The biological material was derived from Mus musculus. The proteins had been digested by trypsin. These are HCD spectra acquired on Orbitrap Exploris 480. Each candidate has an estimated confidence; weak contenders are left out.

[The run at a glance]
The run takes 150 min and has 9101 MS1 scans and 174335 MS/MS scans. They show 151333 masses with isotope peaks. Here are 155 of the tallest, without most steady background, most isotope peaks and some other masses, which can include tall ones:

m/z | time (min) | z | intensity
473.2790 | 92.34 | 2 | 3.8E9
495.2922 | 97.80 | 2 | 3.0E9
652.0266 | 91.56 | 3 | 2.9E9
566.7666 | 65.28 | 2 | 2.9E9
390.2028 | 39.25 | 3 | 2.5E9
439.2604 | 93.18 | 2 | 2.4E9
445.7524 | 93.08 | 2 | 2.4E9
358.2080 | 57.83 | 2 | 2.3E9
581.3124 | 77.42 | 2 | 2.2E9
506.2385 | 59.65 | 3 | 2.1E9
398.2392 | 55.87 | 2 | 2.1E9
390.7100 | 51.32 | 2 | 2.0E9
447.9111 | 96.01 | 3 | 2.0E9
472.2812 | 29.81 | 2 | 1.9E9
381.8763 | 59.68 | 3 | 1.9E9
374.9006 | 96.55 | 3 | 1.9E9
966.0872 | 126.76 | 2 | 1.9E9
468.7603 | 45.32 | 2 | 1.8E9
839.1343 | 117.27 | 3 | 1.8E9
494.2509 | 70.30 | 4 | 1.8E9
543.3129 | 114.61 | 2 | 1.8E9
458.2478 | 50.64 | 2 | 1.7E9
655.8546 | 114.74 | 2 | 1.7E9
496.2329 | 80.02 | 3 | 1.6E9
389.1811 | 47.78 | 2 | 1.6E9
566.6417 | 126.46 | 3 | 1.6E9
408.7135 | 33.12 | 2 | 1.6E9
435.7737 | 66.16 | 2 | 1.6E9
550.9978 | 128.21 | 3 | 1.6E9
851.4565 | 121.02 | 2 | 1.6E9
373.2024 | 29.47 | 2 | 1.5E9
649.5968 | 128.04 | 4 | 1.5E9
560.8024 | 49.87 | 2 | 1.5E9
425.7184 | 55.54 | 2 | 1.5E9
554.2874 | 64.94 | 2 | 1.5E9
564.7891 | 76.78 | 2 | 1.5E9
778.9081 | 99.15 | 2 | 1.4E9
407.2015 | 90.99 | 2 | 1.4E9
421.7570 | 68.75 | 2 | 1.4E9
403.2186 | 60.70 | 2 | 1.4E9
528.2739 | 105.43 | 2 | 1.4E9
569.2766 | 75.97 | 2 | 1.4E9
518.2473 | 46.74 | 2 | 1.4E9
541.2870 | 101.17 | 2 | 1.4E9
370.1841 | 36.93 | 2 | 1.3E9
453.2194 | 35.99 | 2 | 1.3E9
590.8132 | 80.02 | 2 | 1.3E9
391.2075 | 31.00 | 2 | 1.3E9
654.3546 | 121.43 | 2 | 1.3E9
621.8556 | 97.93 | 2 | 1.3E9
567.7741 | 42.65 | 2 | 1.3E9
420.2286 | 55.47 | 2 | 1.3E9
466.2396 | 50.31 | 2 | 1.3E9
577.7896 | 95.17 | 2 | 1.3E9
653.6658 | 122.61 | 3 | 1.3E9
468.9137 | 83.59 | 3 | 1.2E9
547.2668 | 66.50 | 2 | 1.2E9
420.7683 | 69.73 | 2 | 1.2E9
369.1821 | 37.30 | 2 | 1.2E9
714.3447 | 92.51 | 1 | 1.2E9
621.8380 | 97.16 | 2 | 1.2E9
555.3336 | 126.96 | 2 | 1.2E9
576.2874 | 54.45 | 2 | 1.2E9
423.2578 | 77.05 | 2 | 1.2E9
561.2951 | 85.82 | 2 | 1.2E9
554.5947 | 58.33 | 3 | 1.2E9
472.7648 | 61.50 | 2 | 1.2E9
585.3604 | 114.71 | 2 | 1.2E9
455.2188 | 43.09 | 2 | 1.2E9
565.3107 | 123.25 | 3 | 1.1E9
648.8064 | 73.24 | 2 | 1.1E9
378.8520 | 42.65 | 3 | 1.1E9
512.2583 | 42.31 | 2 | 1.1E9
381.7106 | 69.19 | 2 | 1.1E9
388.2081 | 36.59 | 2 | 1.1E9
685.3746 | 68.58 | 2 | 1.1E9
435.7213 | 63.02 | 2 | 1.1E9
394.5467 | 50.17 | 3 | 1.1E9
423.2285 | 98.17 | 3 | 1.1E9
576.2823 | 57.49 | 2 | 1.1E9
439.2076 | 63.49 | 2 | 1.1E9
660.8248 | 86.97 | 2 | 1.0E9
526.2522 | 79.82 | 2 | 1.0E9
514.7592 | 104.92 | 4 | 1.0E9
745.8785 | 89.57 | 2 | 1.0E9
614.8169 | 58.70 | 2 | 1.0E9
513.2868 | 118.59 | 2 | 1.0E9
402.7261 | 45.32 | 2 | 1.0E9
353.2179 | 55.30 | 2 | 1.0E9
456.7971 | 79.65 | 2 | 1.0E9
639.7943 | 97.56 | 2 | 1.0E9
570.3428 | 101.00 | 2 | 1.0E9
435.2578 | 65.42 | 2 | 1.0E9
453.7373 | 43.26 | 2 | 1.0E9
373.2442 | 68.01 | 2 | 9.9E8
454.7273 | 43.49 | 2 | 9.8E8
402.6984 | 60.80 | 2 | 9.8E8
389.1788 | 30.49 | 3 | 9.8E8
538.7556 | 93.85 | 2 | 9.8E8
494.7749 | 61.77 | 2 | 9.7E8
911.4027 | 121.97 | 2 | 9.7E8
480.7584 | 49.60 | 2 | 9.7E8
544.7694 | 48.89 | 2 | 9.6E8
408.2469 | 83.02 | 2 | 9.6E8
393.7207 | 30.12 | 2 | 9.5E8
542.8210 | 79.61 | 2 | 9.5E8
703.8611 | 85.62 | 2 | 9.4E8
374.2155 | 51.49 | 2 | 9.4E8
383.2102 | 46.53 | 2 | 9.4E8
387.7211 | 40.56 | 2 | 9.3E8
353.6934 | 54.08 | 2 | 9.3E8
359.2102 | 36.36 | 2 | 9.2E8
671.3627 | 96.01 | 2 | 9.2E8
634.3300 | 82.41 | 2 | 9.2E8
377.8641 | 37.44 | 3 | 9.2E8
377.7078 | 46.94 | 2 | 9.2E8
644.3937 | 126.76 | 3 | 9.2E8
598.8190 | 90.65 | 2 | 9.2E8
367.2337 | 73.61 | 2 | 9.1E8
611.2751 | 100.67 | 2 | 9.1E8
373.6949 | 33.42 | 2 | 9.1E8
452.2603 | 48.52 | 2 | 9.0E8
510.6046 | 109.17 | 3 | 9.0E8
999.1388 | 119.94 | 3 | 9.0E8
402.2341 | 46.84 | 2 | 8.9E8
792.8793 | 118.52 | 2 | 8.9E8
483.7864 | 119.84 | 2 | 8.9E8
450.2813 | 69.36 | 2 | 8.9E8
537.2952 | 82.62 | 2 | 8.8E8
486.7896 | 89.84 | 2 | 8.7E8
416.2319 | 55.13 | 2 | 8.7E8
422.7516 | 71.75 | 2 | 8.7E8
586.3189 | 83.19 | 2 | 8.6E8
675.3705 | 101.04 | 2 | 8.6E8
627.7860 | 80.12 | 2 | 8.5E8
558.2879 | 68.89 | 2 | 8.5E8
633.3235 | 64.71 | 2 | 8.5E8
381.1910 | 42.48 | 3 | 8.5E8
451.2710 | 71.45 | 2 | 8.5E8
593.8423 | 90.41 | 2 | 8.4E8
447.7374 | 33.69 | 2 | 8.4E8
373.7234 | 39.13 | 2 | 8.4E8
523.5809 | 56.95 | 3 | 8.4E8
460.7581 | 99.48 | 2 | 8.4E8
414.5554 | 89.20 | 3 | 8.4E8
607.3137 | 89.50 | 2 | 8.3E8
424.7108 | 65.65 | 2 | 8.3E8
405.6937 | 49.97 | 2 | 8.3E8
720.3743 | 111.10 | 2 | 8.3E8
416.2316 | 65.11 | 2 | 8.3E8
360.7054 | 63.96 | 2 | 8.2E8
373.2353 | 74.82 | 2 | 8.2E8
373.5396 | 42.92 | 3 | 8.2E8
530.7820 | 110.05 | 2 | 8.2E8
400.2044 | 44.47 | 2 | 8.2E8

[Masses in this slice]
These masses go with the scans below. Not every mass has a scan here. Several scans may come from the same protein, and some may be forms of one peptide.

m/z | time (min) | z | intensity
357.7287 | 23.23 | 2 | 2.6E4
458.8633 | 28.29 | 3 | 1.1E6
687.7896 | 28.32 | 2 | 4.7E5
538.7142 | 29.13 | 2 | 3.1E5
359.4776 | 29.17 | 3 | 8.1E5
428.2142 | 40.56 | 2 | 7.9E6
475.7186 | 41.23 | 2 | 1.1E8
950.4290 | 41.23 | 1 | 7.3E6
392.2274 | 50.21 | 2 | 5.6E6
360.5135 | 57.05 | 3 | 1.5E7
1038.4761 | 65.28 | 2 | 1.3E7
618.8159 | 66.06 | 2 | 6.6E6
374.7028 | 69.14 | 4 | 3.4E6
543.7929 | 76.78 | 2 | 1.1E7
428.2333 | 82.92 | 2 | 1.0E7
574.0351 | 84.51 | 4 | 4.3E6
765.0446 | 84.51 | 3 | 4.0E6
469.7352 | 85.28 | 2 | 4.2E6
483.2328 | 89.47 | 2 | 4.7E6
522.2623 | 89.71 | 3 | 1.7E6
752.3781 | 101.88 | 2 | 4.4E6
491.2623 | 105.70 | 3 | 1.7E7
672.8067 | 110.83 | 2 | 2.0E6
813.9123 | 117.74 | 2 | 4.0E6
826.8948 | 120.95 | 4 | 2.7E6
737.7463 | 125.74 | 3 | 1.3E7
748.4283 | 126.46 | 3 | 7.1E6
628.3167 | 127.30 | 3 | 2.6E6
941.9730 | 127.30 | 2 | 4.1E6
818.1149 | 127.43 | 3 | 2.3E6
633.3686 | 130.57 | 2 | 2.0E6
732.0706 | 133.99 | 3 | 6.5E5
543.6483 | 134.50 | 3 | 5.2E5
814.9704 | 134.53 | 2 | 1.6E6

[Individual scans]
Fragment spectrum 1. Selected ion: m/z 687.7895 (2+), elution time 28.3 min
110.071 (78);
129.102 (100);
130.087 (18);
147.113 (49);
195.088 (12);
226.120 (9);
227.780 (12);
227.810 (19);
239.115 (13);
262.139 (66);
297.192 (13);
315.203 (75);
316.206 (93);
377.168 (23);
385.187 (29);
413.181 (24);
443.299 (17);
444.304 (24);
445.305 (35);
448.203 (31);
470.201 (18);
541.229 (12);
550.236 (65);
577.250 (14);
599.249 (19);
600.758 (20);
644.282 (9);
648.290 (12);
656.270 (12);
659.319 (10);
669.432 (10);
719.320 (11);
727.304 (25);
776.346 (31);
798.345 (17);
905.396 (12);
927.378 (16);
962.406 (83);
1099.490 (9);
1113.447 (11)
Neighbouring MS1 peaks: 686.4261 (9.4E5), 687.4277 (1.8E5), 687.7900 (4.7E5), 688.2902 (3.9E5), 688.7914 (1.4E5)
Assigned peaks: 129.102: y(1)-H2O, 962.406: y(10), 110.071: imm(H), 262.139: y(2), 550.236: y(11)++, 147.113: y(1), 776.346: y(8), 448.203: y(4), 385.187: a(4), 727.304: b(8), 413.181: b(4), 377.168: y(3), 600.758: y(12)++, 599.249: b(6), 470.201: b(5), 130.087: y(1)-NH3, 798.345: b(9), 927.378: b(10), 577.250: y(5), 239.115: internal TH, 905.396: y(9), 541.229: y(11)-H2O++, 656.270: b(7), 195.088: internal HG, 648.290: y(6), 719.320: y(7), 1113.447: b(12), 644.282: y(13)++
Best hit: SSTHGEGAAEADDK
Chance of being right: 0.99

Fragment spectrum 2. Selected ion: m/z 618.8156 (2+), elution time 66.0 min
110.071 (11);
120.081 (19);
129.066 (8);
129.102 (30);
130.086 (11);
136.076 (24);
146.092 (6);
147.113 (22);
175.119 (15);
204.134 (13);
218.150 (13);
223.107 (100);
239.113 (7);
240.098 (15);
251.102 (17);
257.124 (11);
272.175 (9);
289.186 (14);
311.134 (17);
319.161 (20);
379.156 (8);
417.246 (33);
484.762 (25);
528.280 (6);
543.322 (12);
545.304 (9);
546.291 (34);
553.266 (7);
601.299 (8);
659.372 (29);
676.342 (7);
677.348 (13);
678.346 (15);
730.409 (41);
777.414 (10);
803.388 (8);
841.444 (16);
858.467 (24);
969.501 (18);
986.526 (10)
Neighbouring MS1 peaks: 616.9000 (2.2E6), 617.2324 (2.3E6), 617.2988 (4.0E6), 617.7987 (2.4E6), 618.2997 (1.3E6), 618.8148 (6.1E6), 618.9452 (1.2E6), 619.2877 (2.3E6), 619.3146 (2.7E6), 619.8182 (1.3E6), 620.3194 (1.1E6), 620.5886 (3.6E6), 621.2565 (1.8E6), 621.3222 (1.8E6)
Assigned peaks: 223.107: a(2), 730.409: y(8), 546.291: y(6), 417.246: y(5), 129.102: y(1)-H2O, 659.372: y(7), 484.762: y(10)-H2O++, 858.467: y(9), 136.076: imm(Y), 147.113: y(1), 969.501: y(10)-NH3, 251.102: b(2), 841.444: y(9)-NH3, 289.186: y(3), 218.150: y(2), 257.124: internal QQ, 130.086: y(1)-NH3, 986.526: y(10), 129.066: internal GA, 528.280: y(6)-H2O
Best hit: SYQQALEGAAAK
Chance of being right: 0.99

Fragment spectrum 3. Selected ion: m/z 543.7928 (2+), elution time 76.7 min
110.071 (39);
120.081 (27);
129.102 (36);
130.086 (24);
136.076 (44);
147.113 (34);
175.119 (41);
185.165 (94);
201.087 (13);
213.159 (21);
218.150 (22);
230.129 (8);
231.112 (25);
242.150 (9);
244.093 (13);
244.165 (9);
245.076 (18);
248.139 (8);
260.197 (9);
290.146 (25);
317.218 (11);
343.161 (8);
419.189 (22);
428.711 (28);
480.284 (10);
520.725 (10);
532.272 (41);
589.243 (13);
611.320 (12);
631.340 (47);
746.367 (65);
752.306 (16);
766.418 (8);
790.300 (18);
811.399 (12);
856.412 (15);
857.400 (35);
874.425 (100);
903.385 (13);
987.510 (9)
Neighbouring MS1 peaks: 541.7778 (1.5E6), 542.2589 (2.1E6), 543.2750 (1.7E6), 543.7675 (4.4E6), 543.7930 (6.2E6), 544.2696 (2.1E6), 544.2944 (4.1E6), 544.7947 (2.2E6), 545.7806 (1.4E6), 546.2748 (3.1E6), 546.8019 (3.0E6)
Assigned peaks: 874.425: y(7), 185.165: a(2), 746.367: y(6), 631.340: y(5), 175.119: y(1), 532.272: y(4), 857.400: y(7)-NH3, 428.711: y(7)-H2O++, 290.146: y(2), 419.189: y(3), 213.159: b(2), 245.076: internal ED, 856.412: y(7)-H2O, 244.093: internal QD, 987.510: y(8), 242.150: internal IQ, 343.161: internal QDV
Best hit: VIQDVLEDR
Chance of being right: 0.99
Further peaks fit a co-eluting peptide: QFAEMYVAK [z=2] - 147.113: y(1), 218.150: y(2), 317.218: y(3), 480.284: y(4), 611.320: y(5), 811.399: y(7)

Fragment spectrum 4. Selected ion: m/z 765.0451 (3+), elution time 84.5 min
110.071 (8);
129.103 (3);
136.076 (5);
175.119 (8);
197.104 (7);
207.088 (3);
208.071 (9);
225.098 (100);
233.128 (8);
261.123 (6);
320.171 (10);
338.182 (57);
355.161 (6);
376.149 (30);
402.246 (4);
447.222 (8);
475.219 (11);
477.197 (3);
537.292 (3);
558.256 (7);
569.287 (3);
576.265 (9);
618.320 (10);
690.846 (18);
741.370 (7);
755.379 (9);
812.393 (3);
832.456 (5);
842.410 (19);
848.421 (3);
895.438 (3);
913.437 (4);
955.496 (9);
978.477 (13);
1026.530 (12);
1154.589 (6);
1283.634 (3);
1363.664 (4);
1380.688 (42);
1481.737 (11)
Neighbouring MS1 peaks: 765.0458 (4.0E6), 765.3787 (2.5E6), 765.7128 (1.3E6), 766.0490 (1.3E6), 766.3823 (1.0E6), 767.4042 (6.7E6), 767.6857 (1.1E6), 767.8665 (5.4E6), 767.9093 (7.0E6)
Assigned peaks: 225.098: b(2), 338.182: b(3), 1380.688: y(12), 376.149: internal PYD, 842.410: y(7), 690.846: y(12)++, 978.477: y(17)++, 1026.530: y(9), 1481.737: y(13), 475.219: internal PYDV, 618.320: y(5), 320.171: b(3)-H2O, 755.379: y(6), 955.496: y(8), 576.265: internal PYDVT, 233.128: internal PY-CO, 175.119: y(1), 110.071: imm(H), 197.104: a(2), 741.370: y(13)++, 355.161: internal PEQ, 1154.589: y(10), 261.123: internal PY, 136.076: imm(Y), 1363.664: y(12)-NH3, 402.246: y(3), 913.437: b(8), 848.421: y(15)++, 1283.634: y(11), 812.393: b(7), 569.287: y(10)-NH3++, 207.088: b(2)-H2O, 895.438: b(8)-H2O
Best hit: SHLPYDVTPEQALSHSEVQR
Chance of being right: 0.99

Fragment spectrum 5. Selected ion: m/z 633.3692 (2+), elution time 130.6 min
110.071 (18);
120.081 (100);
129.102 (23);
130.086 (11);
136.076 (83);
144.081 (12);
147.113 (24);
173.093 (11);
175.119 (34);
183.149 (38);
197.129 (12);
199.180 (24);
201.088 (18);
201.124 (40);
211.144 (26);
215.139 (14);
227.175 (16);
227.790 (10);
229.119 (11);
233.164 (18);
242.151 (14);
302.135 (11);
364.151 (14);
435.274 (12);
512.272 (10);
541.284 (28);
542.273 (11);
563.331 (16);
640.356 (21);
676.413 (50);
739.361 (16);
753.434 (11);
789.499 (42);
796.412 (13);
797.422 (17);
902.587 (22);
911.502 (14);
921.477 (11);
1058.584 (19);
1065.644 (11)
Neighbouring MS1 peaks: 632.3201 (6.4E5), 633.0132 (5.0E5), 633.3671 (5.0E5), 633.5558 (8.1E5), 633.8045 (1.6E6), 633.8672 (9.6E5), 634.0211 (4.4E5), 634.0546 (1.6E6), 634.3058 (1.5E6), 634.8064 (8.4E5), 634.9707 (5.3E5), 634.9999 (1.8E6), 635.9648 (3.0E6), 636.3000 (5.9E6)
Assigned peaks: 120.081: imm(F), 136.076: imm(Y), 676.413: y(5), 789.499: y(6), 175.119: y(1), 199.180: internal LL-CO, 902.587: y(7), 201.088: b(2), 227.175: internal LL, 563.331: y(4), 364.151: b(3), 242.151: internal LQ, 435.274: y(3), 173.093: a(2), 1065.644: y(8)
Best hit: EAYLLLQLFR
Chance of being right: 0.99
Further peaks fit a co-eluting peptide: DLPITEAVFSALVTGHAR [z=3] - 229.119: b(2), 541.284: y(5), 640.356: y(6), 753.434: y(7), 911.502: y(9)

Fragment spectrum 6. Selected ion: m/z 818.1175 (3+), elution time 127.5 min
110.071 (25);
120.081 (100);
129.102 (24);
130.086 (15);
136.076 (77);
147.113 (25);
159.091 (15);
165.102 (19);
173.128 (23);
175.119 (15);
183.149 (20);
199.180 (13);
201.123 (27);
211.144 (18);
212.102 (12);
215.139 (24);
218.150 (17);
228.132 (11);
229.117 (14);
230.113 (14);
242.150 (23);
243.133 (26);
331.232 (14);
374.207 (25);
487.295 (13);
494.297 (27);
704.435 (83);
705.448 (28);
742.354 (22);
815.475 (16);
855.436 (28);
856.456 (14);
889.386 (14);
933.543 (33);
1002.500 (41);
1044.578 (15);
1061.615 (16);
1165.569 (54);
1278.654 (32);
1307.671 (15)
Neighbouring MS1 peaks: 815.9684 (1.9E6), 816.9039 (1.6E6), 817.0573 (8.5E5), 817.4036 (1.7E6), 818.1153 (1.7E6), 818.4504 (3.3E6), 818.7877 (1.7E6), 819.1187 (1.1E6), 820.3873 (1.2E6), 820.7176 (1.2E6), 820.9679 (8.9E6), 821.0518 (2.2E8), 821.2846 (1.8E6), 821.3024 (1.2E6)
Assigned peaks: 120.081: imm(F), 704.435: y(6), 136.076: imm(Y), 1165.569: b(9), 1002.500: b(8), 933.543: y(8), 1278.654: b(10), 855.436: b(7), 201.123: y(2)-NH3, 494.297: y(4), 243.133: b(2), 374.207: internal PIY, 147.113: y(1), 110.071: imm(H), 129.102: y(1)-H2O, 215.139: a(2), 242.150: internal LQ, 742.354: b(6), 183.149: internal PI-CO, 211.144: internal PI, 218.150: y(2), 815.475: y(7)-NH3, 130.086: y(1)-NH3, 1044.578: y(9)-NH3, 331.232: y(3), 230.113: internal QT, 487.295: internal PIYL, 212.102: internal QT-H2O
Best hit: LEAYQHLFYLLQTQPIYLAK
Chance of being right: 0.99

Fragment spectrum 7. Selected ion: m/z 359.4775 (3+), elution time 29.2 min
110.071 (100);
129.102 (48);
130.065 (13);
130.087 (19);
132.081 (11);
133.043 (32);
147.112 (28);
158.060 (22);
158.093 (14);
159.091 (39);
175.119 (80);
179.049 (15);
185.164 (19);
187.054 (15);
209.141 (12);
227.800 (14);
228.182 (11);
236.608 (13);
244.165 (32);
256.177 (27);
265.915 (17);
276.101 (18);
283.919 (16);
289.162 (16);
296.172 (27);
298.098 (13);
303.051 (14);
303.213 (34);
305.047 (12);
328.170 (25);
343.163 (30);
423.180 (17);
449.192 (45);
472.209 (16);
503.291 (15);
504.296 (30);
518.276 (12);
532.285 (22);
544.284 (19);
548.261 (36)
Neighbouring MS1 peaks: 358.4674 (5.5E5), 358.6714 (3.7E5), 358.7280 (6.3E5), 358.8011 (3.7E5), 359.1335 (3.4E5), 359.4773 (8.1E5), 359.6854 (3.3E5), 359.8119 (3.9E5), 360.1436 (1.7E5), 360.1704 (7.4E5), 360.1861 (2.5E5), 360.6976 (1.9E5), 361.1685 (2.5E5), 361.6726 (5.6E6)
Assigned peaks: 110.071: imm(H), 175.119: y(1), 449.192: y(4), 548.261: y(5), 133.043: a(1), 343.163: y(6)++, 423.180: y(7)++, 289.162: y(3), 158.093: y(1)-NH3
Best hit: C(+57.02)AC(+57.02)HVC(+57.02)GGR
Chance of being right: 0.99

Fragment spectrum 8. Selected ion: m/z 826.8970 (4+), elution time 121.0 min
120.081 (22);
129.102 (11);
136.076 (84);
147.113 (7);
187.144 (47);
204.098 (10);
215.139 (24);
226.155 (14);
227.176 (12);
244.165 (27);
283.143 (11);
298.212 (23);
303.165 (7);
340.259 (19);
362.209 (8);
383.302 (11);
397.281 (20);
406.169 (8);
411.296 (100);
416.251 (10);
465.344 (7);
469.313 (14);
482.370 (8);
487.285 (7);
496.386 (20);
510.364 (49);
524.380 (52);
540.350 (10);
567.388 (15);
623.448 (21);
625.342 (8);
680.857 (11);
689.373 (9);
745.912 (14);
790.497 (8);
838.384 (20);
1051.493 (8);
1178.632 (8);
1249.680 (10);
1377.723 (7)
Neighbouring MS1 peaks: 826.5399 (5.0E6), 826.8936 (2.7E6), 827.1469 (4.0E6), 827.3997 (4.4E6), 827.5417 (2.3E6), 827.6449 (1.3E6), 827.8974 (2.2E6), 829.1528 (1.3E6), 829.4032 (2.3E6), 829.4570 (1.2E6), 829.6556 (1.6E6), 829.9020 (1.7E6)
Assigned peaks: 136.076: imm(Y), 187.144: a(2), 244.165: y(2), 215.139: b(2), 120.081: imm(F), 469.313: y(4), 745.912: y(13)++, 226.155: y(2)-H2O, 129.102: y(1)-H2O, 680.857: y(12)-NH3++, 1249.680: y(11), 540.350: y(5), 689.373: y(12)++, 625.342: y(11)++, 362.209: b(3), 790.497: y(7), 1178.632: y(10), 406.169: internal YNQ, 1377.723: y(12), 147.113: y(1)
Best hit: TIFYEEQGDYYNQYIQAC(+57.02)LDHLAPKPK
Chance of being right: 0.90

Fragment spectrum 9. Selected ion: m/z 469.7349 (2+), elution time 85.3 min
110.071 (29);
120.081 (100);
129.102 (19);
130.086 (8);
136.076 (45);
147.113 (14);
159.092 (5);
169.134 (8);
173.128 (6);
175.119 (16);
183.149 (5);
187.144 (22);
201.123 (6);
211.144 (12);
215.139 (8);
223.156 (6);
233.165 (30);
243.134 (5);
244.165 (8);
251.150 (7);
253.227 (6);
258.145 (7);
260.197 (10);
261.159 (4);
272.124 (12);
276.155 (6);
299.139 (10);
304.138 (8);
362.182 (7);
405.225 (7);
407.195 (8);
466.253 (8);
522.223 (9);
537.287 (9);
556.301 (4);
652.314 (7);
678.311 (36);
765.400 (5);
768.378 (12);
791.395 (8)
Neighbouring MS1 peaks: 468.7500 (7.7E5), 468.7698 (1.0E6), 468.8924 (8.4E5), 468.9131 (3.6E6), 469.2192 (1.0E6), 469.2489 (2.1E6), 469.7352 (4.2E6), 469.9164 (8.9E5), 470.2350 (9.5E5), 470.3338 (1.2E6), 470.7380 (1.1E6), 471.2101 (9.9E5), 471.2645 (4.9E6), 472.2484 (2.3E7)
Assigned peaks: 120.081: imm(F), 678.311: y(6), 233.165: a(2), 129.102: y(1)-H2O, 147.113: y(1), 272.124: internal GVD, 522.223: y(4), 407.195: y(3), 791.395: y(7), 130.086: y(1)-NH3, 258.145: y(2)-H2O, 276.155: y(2), 261.159: b(2)
Best hit: FLGVDMEK
Chance of being right: 0.99
Further peaks fit a co-eluting peptide: YYVTIIDAPGHR [z=3] - 175.119: y(1), 466.253: y(4), 537.287: y(5), 652.314: y(6), 765.400: y(7)

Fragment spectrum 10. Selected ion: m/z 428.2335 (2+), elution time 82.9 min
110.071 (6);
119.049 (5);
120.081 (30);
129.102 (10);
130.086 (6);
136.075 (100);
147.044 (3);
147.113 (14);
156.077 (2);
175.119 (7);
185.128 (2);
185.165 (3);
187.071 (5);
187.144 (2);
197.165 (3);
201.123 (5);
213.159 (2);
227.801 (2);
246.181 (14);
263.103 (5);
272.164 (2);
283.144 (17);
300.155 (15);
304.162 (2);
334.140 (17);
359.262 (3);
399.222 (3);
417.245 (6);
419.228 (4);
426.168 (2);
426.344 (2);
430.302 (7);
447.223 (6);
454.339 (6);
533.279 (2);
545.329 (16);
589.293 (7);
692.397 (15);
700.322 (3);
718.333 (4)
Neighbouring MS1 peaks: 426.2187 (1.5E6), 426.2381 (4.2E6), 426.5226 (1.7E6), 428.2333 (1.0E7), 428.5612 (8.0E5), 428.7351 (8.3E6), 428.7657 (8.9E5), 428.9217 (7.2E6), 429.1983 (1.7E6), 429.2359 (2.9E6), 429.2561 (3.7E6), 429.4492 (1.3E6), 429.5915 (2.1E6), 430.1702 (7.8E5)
Assigned peaks: 136.075: imm(Y), 120.081: imm(F), 334.140: internal FDA, 283.144: a(2), 545.329: y(5), 300.155: internal DAL, 692.397: y(6), 147.113: y(1), 246.181: y(2), 129.102: y(1)-H2O, 430.302: y(4), 130.086: y(1)-NH3, 447.223: internal FDAL, 263.103: internal FD, 187.071: internal DA, 419.228: p-H2O++, 185.165: internal LV-CO, 359.262: y(3), 399.222: internal DALV, 185.128: internal AL, 426.168: b(3), 213.159: internal LV
Best hit: YFDALVK
Chance of being right: 0.99
Further peaks fit a co-eluting peptide: KLVIIEGDLER [z=3] - 175.119: y(1), 304.162: y(2), 417.245: y(3), 454.339: b(4), 589.293: y(5), 718.333: y(6)

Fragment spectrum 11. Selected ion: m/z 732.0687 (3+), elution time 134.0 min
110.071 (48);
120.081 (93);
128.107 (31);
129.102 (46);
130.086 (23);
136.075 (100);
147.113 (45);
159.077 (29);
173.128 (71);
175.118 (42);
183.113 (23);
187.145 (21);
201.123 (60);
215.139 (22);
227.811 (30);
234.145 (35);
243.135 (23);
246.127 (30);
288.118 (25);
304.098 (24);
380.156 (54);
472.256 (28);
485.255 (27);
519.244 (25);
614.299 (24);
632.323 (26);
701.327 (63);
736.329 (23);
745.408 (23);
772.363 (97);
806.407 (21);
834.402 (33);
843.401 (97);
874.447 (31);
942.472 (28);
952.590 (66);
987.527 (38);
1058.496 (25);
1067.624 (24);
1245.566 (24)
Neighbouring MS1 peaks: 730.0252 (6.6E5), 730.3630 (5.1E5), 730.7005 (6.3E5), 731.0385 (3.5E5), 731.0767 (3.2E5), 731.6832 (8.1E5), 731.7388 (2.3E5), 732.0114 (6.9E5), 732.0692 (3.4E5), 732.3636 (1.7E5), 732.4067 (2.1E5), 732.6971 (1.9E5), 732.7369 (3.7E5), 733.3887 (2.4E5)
Assigned peaks: 952.590: y(9), 380.156: b(4), 110.071: imm(H), 175.118: y(1), 1067.624: y(10), 806.407: b(8)
Best hit: (-17.03)-QNPGALLEALHDPVLALQGVR
Chance of being right: 0.80
Other contenders: another sequence or form - 0.20
Further peaks fit a co-eluting peptide: AGYTDQVVIGMDVAASEFYR [z=3] - 701.327: y(5), 772.363: y(6), 834.402: b(8), 843.401: y(7), 942.472: y(8)

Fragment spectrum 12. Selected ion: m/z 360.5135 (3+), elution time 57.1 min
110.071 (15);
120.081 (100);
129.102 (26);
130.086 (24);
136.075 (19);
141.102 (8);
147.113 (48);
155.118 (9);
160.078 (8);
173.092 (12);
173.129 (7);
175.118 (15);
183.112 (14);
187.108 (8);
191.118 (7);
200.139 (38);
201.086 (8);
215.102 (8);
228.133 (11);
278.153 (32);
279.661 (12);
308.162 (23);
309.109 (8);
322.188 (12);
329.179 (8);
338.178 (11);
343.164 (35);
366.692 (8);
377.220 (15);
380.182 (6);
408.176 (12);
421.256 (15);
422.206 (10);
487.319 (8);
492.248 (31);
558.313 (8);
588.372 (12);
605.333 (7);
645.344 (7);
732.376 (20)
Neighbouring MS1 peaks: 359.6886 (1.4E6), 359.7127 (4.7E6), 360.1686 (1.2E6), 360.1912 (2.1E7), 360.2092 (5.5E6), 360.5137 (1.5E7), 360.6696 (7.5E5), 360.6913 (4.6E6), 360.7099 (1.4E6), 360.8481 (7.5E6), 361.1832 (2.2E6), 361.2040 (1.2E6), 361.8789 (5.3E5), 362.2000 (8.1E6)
Assigned peaks: 120.081: imm(F), 732.376: y(6), 175.118: y(1), 421.256: y(3), 110.071: imm(H), 322.188: y(2), 279.661: y(4)++, 422.206: y(7)-H2O++, 366.692: y(6)++, 558.313: y(4), 645.344: y(5), 191.118: a(2)
Best hit: FAESSHVFR
Chance of being right: 0.99

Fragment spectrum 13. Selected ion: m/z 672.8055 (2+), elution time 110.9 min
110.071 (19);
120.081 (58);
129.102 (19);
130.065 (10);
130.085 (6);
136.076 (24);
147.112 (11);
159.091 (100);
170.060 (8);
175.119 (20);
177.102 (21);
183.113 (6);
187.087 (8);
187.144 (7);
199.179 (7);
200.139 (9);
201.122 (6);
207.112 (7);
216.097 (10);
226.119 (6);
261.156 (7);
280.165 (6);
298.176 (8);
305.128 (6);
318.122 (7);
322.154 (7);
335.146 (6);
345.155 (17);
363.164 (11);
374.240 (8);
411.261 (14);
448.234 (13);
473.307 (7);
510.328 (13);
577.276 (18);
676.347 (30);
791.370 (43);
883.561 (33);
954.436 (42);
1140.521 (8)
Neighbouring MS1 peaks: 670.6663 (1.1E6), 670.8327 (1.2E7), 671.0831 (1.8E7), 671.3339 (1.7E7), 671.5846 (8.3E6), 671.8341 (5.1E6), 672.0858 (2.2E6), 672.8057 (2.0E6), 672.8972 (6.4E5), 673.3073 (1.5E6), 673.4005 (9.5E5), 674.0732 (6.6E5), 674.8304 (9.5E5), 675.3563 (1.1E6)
Assigned peaks: 159.091: imm(W), 120.081: imm(F), 791.370: y(6), 954.436: y(7), 676.347: y(5), 136.076: imm(Y), 177.102: a(2), 175.119: y(1), 577.276: y(4), 448.234: y(3), 187.087: b(2)-H2O, 1140.521: y(8), 318.122: y(2)-NH3, 335.146: y(2)
Best hit: GFWYDVEIC(+57.02)R
Chance of being right: 0.99
Further peaks fit a co-eluting peptide: FSQVPSILVLNK [z=2] - 147.112: y(1), 261.156: y(2), 363.164: b(3), 374.240: y(3), 473.307: y(4), 883.561: y(8)

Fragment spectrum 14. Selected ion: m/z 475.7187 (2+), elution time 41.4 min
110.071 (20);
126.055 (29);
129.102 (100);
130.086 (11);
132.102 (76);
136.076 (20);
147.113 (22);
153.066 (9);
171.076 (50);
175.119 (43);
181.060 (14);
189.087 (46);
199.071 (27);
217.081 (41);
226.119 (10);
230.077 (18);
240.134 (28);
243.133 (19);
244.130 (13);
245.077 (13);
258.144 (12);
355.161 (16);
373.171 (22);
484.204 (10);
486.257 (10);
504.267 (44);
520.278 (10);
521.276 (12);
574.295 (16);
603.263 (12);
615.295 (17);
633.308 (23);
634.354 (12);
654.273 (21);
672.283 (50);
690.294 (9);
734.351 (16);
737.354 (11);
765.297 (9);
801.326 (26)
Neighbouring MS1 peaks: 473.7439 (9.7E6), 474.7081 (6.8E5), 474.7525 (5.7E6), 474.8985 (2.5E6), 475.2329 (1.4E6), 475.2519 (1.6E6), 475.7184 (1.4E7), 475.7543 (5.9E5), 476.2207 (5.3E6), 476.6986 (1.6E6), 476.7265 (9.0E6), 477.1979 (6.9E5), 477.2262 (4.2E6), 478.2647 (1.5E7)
Assigned peaks: 132.102: y(1), 672.283: b(6)-H2O, 189.087: a(2), 504.267: y(4), 217.081: b(2), 240.134: internal EK-H2O, 199.071: b(2)-H2O, 801.326: b(7)-H2O, 633.308: y(5), 373.171: internal EKD, 243.133: y(2)-H2O, 615.295: y(5)-H2O, 734.351: y(6), 355.161: internal EKD-H2O, 244.130: internal KD, 245.077: internal DE, 258.144: internal EK, 486.257: y(4)-H2O, 690.294: b(6)
Best hit: ESTEKDEL
Chance of being right: 0.99

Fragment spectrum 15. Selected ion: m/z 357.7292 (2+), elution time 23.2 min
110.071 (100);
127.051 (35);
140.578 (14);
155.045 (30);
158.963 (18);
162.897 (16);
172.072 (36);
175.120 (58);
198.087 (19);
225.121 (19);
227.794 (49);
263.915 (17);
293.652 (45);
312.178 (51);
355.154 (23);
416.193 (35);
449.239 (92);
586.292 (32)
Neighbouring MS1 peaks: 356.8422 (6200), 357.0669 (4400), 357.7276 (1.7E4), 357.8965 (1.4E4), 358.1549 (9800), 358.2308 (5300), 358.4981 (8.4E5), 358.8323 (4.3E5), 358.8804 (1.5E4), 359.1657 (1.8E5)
Assigned peaks: 172.072: b(2), 155.045: b(2)-NH3
Best hit: NGVLLAK
Chance of being right: 0.60
Other contenders: another sequence or form - 0.40

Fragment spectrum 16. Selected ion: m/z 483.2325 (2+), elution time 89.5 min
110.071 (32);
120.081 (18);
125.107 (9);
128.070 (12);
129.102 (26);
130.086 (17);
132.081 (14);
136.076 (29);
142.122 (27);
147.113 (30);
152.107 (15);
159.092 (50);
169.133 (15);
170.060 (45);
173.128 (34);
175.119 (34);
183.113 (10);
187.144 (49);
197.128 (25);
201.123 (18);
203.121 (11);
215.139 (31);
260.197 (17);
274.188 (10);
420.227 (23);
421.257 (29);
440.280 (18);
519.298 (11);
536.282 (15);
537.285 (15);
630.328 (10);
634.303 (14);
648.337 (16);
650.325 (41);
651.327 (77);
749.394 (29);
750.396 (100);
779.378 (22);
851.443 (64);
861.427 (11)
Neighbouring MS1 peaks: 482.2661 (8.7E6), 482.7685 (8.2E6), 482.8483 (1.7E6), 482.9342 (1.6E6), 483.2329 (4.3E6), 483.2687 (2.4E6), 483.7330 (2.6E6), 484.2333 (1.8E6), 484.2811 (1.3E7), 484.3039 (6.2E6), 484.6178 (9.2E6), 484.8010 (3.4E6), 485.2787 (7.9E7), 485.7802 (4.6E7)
Assigned peaks: 159.092: imm(W), 147.113: y(1), 129.102: y(1)-H2O, 420.227: y(3), 779.378: y(6), 130.086: y(1)-NH3, 260.197: y(2), 648.337: y(5), 519.298: y(4), 630.328: y(5)-H2O
Best hit: WMEVC(+57.02)LK
Chance of being right: 0.99

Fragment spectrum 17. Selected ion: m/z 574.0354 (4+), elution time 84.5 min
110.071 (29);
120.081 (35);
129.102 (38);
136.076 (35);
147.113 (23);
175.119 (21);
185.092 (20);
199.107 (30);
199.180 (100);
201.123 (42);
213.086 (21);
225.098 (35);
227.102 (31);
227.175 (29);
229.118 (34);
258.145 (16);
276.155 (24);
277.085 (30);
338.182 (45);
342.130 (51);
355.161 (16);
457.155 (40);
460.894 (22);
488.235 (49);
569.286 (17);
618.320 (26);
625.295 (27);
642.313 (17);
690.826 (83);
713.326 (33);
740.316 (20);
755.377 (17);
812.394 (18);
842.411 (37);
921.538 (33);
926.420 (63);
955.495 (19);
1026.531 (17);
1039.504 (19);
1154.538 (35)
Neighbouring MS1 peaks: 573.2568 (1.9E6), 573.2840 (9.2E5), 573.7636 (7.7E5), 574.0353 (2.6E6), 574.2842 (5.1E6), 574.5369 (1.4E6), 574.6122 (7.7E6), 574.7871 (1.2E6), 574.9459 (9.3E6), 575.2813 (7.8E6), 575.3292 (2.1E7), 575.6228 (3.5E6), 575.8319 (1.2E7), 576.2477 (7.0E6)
The same neutral mass as scan 4, at another charge and at about the same time. The peaks in common include scan 4's b(3), b(7), y(1), y(5), y(6), y(7), y(8) and y(9).
Assigned peaks: 338.182: b(3), 842.411: y(7), 225.098: b(2), 136.076: imm(Y), 713.326: b(6), 110.071: imm(H), 625.295: b(11)-H2O++, 618.320: y(5), 175.119: y(1), 955.495: y(8), 812.394: b(7), 569.286: y(10)-NH3++, 1026.531: y(9), 755.377: y(6), 355.161: internal PEQ
Best hit: SHLPYDVTPEQALSHSEVQR
Chance of being right: 0.99

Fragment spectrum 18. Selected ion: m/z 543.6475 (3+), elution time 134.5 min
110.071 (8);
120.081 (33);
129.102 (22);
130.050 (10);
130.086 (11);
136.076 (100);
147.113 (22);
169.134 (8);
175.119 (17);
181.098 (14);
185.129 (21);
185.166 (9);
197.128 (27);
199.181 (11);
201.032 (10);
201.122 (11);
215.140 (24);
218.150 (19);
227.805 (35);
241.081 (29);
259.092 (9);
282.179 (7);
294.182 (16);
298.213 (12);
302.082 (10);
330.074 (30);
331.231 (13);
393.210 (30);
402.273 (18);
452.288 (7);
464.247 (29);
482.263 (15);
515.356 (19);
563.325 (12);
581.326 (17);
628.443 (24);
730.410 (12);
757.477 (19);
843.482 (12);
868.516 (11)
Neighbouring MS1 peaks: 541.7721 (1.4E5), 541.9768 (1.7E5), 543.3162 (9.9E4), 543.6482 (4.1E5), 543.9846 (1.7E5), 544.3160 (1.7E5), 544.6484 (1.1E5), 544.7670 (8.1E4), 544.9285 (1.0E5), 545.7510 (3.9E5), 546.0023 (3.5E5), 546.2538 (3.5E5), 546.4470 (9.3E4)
Assigned peaks: 136.076: imm(Y), 393.210: b(4)-H2O, 464.247: b(5)-H2O, 628.443: y(6), 129.102: y(1)-H2O, 147.113: y(1), 185.129: internal LA, 218.150: y(2), 757.477: y(7), 515.356: y(5), 402.273: y(4), 581.326: b(6), 482.263: b(5), 331.231: y(3), 298.213: internal LLA, 563.325: b(6)-H2O, 201.122: y(2)-NH3, 130.086: y(1)-NH3, 868.516: y(8)-NH3, 452.288: internal PLAAV
Best hit: EPLAAVYQELLALAK
Chance of being right: 0.99

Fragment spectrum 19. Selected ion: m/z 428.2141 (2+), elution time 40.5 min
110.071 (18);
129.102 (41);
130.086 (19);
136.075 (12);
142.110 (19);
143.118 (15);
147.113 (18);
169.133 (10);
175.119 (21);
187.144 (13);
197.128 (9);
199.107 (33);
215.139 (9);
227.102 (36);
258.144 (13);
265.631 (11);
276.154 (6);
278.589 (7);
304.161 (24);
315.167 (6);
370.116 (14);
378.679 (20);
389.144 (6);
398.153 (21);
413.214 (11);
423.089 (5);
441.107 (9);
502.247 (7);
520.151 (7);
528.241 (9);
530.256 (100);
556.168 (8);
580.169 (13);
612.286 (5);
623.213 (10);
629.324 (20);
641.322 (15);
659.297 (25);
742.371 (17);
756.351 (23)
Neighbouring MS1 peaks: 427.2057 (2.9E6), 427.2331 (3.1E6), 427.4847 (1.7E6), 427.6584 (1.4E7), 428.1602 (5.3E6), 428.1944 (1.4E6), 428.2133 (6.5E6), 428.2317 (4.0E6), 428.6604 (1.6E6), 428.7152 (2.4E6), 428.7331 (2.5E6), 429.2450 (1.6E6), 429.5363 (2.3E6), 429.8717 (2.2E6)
Assigned peaks: 530.256: y(4), 659.297: y(5), 304.161: y(2), 756.351: y(6), 175.119: y(1), 378.679: y(6)++, 265.631: y(4)++, 169.133: a(2), 197.128: b(2)
Best hit: VPEPEER
Chance of being right: 0.99

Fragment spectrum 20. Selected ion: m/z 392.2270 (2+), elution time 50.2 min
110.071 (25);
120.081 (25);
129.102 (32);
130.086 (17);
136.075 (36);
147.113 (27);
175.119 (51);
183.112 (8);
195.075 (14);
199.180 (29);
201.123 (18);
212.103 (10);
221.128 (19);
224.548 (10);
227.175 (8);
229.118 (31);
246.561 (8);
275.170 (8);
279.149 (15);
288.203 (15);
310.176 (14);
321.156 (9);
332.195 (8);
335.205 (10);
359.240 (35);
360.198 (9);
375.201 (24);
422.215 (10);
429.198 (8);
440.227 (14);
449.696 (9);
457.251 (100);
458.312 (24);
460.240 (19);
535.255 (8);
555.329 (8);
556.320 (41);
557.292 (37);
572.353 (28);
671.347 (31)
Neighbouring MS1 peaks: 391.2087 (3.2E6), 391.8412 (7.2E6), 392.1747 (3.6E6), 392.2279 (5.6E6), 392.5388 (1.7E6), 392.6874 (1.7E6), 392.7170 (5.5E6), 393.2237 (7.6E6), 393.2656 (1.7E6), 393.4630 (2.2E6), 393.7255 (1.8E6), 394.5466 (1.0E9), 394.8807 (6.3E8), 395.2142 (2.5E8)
Assigned peaks: 175.119: y(1), 359.240: y(3), 572.353: y(5), 458.312: y(4), 288.203: y(2), 195.075: b(2)-NH3, 212.103: b(2), 335.205: y(6)++, 555.329: y(5)-NH3
Best hit: NPNVALR
Chance of being right: 0.99

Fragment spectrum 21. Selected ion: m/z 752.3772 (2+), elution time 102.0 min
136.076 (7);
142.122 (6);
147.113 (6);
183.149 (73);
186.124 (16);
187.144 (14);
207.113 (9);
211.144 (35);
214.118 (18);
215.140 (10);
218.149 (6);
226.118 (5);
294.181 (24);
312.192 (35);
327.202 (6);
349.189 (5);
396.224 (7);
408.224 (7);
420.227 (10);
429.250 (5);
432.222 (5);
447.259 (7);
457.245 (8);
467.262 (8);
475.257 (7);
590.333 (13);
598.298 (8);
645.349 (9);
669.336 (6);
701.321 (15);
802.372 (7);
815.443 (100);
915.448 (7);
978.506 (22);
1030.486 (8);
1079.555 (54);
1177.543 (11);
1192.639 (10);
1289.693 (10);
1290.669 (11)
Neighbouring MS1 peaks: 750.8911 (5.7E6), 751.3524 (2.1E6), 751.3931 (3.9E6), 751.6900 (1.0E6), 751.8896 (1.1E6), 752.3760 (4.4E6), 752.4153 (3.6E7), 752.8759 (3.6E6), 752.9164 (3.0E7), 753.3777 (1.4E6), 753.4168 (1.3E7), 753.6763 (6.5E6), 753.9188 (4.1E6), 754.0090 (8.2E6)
Assigned peaks: 214.118: b(2), 186.124: a(2), 701.321: y(7), 1177.543: y(11), 457.245: b(4)-NH3, 1030.486: y(10), 802.372: y(8), 915.448: y(9), 327.202: b(3), 432.222: y(4)
Best hit: NVIFDITPGDEAGR
Chance of being right: 0.99

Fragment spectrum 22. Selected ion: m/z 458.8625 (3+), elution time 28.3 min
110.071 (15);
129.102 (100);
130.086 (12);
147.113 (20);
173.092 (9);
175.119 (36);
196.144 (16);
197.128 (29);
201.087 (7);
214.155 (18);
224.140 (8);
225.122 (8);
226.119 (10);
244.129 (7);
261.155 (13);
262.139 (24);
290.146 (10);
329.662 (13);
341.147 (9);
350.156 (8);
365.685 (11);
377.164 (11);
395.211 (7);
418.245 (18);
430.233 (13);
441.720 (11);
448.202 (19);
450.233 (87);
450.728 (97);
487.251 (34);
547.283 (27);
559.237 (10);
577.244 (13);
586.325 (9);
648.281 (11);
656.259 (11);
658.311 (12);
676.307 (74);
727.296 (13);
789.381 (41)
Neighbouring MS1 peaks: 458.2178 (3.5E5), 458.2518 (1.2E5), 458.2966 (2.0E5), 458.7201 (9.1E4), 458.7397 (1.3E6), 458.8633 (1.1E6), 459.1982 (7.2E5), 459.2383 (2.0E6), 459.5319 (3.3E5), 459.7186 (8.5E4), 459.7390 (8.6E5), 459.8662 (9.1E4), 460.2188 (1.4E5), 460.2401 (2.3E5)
Same neutral mass as scan 1, in a different charge state and at about the same time. Shared peaks include that scan's b(7), b(8), y(1), y(2), y(3), y(4), y(5) and y(6).
Assigned peaks: 129.102: y(1)-H2O, 262.139: y(2), 147.113: y(1), 448.202: y(4), 110.071: imm(H), 727.296: b(8), 577.244: y(5), 130.086: y(1)-NH3, 377.164: y(3), 656.259: b(7), 648.281: y(6), 559.237: y(5)-H2O, 244.129: y(2)-H2O
Best hit: SSTHGEGAAEADDK
Chance of being right: 0.99

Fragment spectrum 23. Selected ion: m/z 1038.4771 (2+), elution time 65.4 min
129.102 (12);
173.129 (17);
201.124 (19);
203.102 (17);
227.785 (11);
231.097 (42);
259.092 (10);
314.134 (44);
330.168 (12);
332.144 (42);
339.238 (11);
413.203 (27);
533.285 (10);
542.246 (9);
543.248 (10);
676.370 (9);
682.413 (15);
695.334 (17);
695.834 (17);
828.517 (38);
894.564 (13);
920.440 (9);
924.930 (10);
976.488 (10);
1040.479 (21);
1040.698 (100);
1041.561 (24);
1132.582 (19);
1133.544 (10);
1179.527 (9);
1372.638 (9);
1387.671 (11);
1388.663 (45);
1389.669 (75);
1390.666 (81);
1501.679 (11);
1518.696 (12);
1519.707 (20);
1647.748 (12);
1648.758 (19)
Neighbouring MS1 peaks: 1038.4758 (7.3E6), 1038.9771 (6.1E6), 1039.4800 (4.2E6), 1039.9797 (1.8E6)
Assigned peaks: 314.134: b(3)-H2O, 332.144: b(3), 231.097: b(2), 413.203: b(4)-H2O, 203.102: a(2), 330.168: internal ETV, 129.102: y(1)-H2O, 1387.671: y(12), 533.285: y(4), 542.246: b(5)-H2O
Best hit: TETVEEPLEEDEAAKEEK
Chance of being right: 0.60
Other contenders: another sequence or form - 0.40

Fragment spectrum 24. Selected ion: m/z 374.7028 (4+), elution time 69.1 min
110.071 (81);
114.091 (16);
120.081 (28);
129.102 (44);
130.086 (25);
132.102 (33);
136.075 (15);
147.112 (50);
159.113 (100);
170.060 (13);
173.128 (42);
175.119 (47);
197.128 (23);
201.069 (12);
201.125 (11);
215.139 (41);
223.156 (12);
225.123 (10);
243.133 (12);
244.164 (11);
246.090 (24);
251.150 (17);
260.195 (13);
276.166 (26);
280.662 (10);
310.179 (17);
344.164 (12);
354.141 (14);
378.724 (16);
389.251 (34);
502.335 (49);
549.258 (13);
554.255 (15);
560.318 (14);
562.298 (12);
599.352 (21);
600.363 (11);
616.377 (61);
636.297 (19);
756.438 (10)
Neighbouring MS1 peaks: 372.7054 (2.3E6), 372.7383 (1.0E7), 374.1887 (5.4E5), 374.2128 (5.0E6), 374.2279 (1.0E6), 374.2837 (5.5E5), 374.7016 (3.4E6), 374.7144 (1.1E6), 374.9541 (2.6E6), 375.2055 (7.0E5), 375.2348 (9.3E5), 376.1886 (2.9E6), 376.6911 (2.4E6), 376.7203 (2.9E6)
Assigned peaks: 159.113: a(2), 110.071: imm(H), 147.112: y(1), 129.102: y(1)-H2O, 130.086: y(1)-NH3, 310.179: y(2), 378.724: y(6)++, 136.075: imm(Y), 354.141: internal HTD, 560.318: y(4), 280.662: y(4)++, 756.438: y(6)
Best hit: SVSIHTDPVHIYK
Chance of being right: 0.90

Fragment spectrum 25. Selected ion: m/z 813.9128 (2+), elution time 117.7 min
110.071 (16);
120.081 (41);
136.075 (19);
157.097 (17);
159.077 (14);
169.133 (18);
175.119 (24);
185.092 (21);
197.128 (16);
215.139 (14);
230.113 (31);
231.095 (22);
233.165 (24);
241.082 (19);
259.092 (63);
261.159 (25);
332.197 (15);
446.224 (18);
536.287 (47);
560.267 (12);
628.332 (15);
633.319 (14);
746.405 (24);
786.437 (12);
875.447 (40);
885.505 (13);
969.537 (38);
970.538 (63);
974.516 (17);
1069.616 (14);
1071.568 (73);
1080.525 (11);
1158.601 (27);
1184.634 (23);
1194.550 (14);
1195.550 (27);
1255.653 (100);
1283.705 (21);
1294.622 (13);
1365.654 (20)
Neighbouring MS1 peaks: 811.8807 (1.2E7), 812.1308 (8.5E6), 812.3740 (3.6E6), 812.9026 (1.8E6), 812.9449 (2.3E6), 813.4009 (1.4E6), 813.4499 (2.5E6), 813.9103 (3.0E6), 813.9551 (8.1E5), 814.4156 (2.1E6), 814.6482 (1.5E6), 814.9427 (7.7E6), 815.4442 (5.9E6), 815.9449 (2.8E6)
Assigned peaks: 1255.653: y(11), 1071.568: y(9), 259.092: b(2), 536.287: y(9)++, 875.447: y(7), 1158.601: y(10), 175.119: y(1), 746.405: y(6), 231.095: a(2), 185.092: internal PS, 241.082: b(2)-H2O, 169.133: internal PV-CO, 974.516: y(8), 157.097: internal PS-CO, 197.128: internal PV, 628.332: y(11)++, 633.319: y(5)
Best hit: EELPSPVELEESLR
Chance of being right: 0.99

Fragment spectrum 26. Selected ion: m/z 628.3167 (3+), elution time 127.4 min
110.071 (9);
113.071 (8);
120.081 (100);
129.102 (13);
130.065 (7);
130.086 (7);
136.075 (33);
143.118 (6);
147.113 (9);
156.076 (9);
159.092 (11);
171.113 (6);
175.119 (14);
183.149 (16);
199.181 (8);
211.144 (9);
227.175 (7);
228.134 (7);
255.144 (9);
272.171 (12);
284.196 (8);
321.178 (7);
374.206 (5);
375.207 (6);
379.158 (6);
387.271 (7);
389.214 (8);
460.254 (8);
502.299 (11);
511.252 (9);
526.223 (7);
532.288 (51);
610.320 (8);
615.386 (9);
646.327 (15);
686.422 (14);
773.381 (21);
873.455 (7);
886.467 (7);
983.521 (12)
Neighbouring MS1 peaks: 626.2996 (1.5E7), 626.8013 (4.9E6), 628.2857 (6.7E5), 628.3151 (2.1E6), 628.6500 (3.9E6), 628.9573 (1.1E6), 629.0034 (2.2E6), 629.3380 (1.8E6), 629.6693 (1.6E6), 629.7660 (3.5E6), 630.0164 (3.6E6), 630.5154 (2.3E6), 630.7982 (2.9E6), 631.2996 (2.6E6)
Assigned peaks: 120.081: imm(F), 136.075: imm(Y), 773.381: y(6), 183.149: internal PI-CO, 129.102: y(1)-H2O, 983.521: y(8), 159.092: imm(W), 511.252: y(4), 211.144: internal PI, 147.113: y(1), 610.320: y(5), 886.467: y(7), 321.178: y(3), 130.086: y(1)-NH3, 228.134: internal IN, 379.158: b(3), 374.206: internal PIY
Best hit: YSQFINFPIYVW(+3.99)SSK
Chance of being right: 0.90

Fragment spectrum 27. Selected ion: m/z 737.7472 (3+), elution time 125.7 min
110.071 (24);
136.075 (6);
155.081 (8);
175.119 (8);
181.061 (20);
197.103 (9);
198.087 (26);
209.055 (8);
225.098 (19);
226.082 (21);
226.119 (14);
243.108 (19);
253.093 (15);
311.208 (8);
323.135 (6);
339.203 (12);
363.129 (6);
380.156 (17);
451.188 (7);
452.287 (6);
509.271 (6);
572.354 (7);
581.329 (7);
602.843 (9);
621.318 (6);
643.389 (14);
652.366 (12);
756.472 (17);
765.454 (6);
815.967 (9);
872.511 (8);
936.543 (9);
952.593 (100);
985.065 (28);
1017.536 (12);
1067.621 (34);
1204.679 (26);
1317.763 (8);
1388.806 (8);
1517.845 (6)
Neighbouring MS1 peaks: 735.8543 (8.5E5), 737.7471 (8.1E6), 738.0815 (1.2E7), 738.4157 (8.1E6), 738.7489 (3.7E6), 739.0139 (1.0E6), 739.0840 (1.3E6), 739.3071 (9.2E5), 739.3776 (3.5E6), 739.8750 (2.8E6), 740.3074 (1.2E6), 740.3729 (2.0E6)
Assigned peaks: 952.593: y(9), 1067.621: y(10), 985.065: y(19)++, 1204.679: y(11), 110.071: imm(H), 226.082: b(2)-NH3, 225.098: b(2)-H2O, 243.108: b(2), 380.156: b(4)-NH3, 756.472: y(7), 253.093: internal HD, 226.119: internal PGA, 643.389: y(6), 339.203: internal PGAL, 602.843: y(11)++, 815.967: y(15)++, 936.543: y(18)++, 155.081: internal PG, 1388.806: y(13), 1317.763: y(12), 872.511: y(16)++, 175.119: y(1), 581.329: internal PGALLE, 572.354: y(5), 323.135: b(3)-NH3, 452.287: internal PGALL, 1517.845: y(14), 621.318: b(12)-H2O++
Best hit: QNPGALLEALHDPVLALQGVR
Chance of being right: 0.99

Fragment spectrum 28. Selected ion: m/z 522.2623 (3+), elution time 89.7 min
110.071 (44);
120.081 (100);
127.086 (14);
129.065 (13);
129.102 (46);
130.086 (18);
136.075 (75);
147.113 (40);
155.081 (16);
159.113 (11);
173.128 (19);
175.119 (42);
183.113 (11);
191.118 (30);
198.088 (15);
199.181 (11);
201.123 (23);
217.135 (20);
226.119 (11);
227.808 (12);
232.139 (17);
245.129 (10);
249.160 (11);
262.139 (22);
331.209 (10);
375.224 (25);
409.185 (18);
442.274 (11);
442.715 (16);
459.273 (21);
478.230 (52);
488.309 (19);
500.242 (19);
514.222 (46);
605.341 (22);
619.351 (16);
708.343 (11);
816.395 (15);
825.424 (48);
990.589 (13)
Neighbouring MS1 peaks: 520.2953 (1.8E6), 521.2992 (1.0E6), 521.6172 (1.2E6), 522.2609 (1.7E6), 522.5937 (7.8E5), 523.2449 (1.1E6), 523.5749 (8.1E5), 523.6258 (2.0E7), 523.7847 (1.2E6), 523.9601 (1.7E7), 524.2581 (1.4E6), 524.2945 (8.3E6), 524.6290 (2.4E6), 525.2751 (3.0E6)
Assigned peaks: 129.102: y(1)-H2O, 147.113: y(1), 375.224: y(3), 262.139: y(2), 500.242: b(4), 488.309: y(4), 130.086: y(1)-NH3, 619.351: y(5), 226.119: b(2)-NH3
Best hit: NKEQLSDMMILDK
Chance of being right: 0.99

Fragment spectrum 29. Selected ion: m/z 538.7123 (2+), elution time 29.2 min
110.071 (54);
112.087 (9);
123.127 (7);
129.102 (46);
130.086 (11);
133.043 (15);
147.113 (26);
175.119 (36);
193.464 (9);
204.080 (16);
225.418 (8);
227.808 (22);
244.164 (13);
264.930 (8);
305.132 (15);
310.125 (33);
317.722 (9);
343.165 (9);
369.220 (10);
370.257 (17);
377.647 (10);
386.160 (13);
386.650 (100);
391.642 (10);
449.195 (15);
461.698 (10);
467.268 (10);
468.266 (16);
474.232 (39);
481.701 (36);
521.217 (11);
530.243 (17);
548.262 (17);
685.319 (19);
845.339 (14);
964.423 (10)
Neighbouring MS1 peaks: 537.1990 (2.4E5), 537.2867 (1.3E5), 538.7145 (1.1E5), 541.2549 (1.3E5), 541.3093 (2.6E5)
The same neutral mass as scan 7, in a different charge state and at about the same time. Shared peaks include scan 7's y(1), y(4), y(5) and y(6)++.
Assigned peaks: 110.071: imm(H), 175.119: y(1), 685.319: y(6), 548.262: y(5), 204.080: a(2), 133.043: a(1), 449.195: y(4), 845.339: y(7), 112.087: imm(R-NH3), 343.165: y(6)++
Best hit: C(+57.02)AC(+57.02)HVC(+57.02)GGR
Chance of being right: 0.99

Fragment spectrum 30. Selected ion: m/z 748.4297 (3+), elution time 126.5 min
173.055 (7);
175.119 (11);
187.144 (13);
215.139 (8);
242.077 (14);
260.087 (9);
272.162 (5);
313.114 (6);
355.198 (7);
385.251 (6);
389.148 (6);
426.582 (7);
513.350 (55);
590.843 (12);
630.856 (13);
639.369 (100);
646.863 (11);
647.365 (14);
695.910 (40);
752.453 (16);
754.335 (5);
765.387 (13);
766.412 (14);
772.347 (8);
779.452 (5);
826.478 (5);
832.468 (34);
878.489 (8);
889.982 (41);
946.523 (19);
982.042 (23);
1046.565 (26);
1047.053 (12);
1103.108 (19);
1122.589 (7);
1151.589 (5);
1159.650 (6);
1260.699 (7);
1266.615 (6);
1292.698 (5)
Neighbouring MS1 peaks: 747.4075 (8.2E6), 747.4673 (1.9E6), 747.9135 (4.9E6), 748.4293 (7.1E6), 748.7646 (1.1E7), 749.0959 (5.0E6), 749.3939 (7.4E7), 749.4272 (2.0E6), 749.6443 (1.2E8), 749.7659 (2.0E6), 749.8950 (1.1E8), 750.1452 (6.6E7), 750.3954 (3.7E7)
Assigned peaks: 766.412: y(15)++, 187.144: a(2), 175.119: y(1), 215.139: b(2), 1122.589: y(10), 355.198: b(4)-H2O, 779.452: y(7), 1292.698: y(12)
Best hit: TLSALLLPAAGLEDVSLHVAPR
Chance of being right: 0.90

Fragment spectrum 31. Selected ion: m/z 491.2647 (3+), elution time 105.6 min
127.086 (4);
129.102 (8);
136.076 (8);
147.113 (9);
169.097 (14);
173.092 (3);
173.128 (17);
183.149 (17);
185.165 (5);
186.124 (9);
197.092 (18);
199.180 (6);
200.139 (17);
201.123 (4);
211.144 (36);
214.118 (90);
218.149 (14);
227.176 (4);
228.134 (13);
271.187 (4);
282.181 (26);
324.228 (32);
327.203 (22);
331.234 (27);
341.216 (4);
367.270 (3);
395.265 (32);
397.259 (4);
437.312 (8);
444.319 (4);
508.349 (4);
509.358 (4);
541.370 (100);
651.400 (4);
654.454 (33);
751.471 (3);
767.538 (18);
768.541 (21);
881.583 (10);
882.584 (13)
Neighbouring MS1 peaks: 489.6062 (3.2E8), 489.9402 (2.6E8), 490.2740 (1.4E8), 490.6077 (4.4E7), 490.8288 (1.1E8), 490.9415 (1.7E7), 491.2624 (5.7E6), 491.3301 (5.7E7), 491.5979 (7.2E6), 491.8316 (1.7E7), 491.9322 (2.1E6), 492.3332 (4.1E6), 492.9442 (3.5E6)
Assigned peaks: 327.203: b(3), 147.113: y(1), 136.076: imm(Y), 129.102: y(1)-H2O, 185.165: a(2), 397.259: y(3)
Best hit: VLNDYLEDLHLK
Chance of being right: 0.40
Other contenders: VNLDYLEDLHLK - 0.05; another sequence or form - 0.55
Two adjacent residues could be the other way round.

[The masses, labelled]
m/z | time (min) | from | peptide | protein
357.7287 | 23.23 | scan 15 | NGVLLAK (uncertain) | Iqgap3, if the peptide is right
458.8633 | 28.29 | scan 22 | SSTHGEGAAEADDK | Uhrf1
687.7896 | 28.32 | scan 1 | SSTHGEGAAEADDK | Uhrf1
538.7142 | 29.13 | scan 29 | C(+57.02)AC(+57.02)HVC(+57.02)GGR | Uhrf1
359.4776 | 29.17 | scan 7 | C(+57.02)AC(+57.02)HVC(+57.02)GGR | Uhrf1
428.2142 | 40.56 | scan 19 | VPEPEER | Iqgap3
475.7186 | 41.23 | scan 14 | ESTEKDEL | Hsp90b1
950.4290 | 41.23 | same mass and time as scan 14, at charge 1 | ESTEKDEL | Hsp90b1
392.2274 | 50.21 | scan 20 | NPNVALR | Iqgap3
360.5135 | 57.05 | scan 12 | FAESSHVFR | Iqgap3
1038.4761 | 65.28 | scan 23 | TETVEEPLEEDEAAKEEK (uncertain) | Hsp90b1, if the peptide is right
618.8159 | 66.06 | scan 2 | SYQQALEGAAAK | Iqgap3
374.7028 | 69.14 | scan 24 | SVSIHTDPVHIYK | Iqgap3
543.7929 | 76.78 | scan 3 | VIQDVLEDR | Iqgap3
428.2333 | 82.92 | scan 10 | YFDALVK | Iqgap3
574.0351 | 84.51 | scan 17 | SHLPYDVTPEQALSHSEVQR | Iqgap3
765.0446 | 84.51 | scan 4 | SHLPYDVTPEQALSHSEVQR | Iqgap3
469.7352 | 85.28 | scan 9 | FLGVDMEK | Iqgap3
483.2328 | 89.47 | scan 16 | WMEVC(+57.02)LK | Iqgap3
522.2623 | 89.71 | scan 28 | NKEQLSDMMILDK | Iqgap3
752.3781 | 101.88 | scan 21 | NVIFDITPGDEAGR | Iqgap3
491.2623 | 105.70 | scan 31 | VLNDYLEDLHLK (only a guess) | Iqgap3, if the peptide is right
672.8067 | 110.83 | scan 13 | GFWYDVEIC(+57.02)R | Uhrf1
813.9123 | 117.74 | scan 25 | EELPSPVELEESLR | Iqgap3
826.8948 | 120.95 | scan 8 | TIFYEEQGDYYNQYIQAC(+57.02)LDHLAPKPK | Iqgap3
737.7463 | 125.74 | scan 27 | QNPGALLEALHDPVLALQGVR | Iqgap3
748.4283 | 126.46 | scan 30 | TLSALLLPAAGLEDVSLHVAPR | Iqgap3
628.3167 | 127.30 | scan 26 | YSQFINFPIYVW(+3.99)SSK | Hsp90b1
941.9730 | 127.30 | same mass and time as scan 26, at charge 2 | YSQFINFPIYVW(+3.99)SSK | Hsp90b1
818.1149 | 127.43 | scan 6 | LEAYQHLFYLLQTQPIYLAK | Iqgap3
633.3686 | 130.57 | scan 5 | EAYLLLQLFR | Iqgap3
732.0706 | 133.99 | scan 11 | (-17.03)-QNPGALLEALHDPVLALQGVR (uncertain) | Iqgap3, if the peptide is right
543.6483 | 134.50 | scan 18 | EPLAAVYQELLALAK | Iqgap3
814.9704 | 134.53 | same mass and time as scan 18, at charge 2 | EPLAAVYQELLALAK | Iqgap3

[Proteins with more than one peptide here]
- Scans 1, 7, 13, 22 and 29: 3 peptides of E3 ubiquitin-protein ligase UHRF1 (Uhrf1, Q8VDF2). These scans cover residues 107-120, 232-241 and 321-329 of its 782 residues.
- Scans 2, 3, 4, 5, 6, 8, 9, 10, 12, 16, 17, 18, 19, 20, 21, 24, 25, 27, 28 and 30: 19 peptides of IQ motif containing GTPase activating protein 3 (Iqgap3, F8VQ29). These scans cover residues 43-63, 242-256, 307-327, 485-491, 544-565, 635-641, 650-661, 751-759, 927-939, 954-973, 1003-1012, 1060-1081, 1095-1114, 1257-1263, 1499-1525, 1562-1575 and 1582-1589 of its 1632 residues. Scans 11, 15 and 31 may belong here too.
- Scans 14 and 26: 2 peptides of Endoplasmin (Hsp90b1, P08113). These scans cover residues 271-285 and 795-802 of its 802 residues. Scan 23 may belong here too.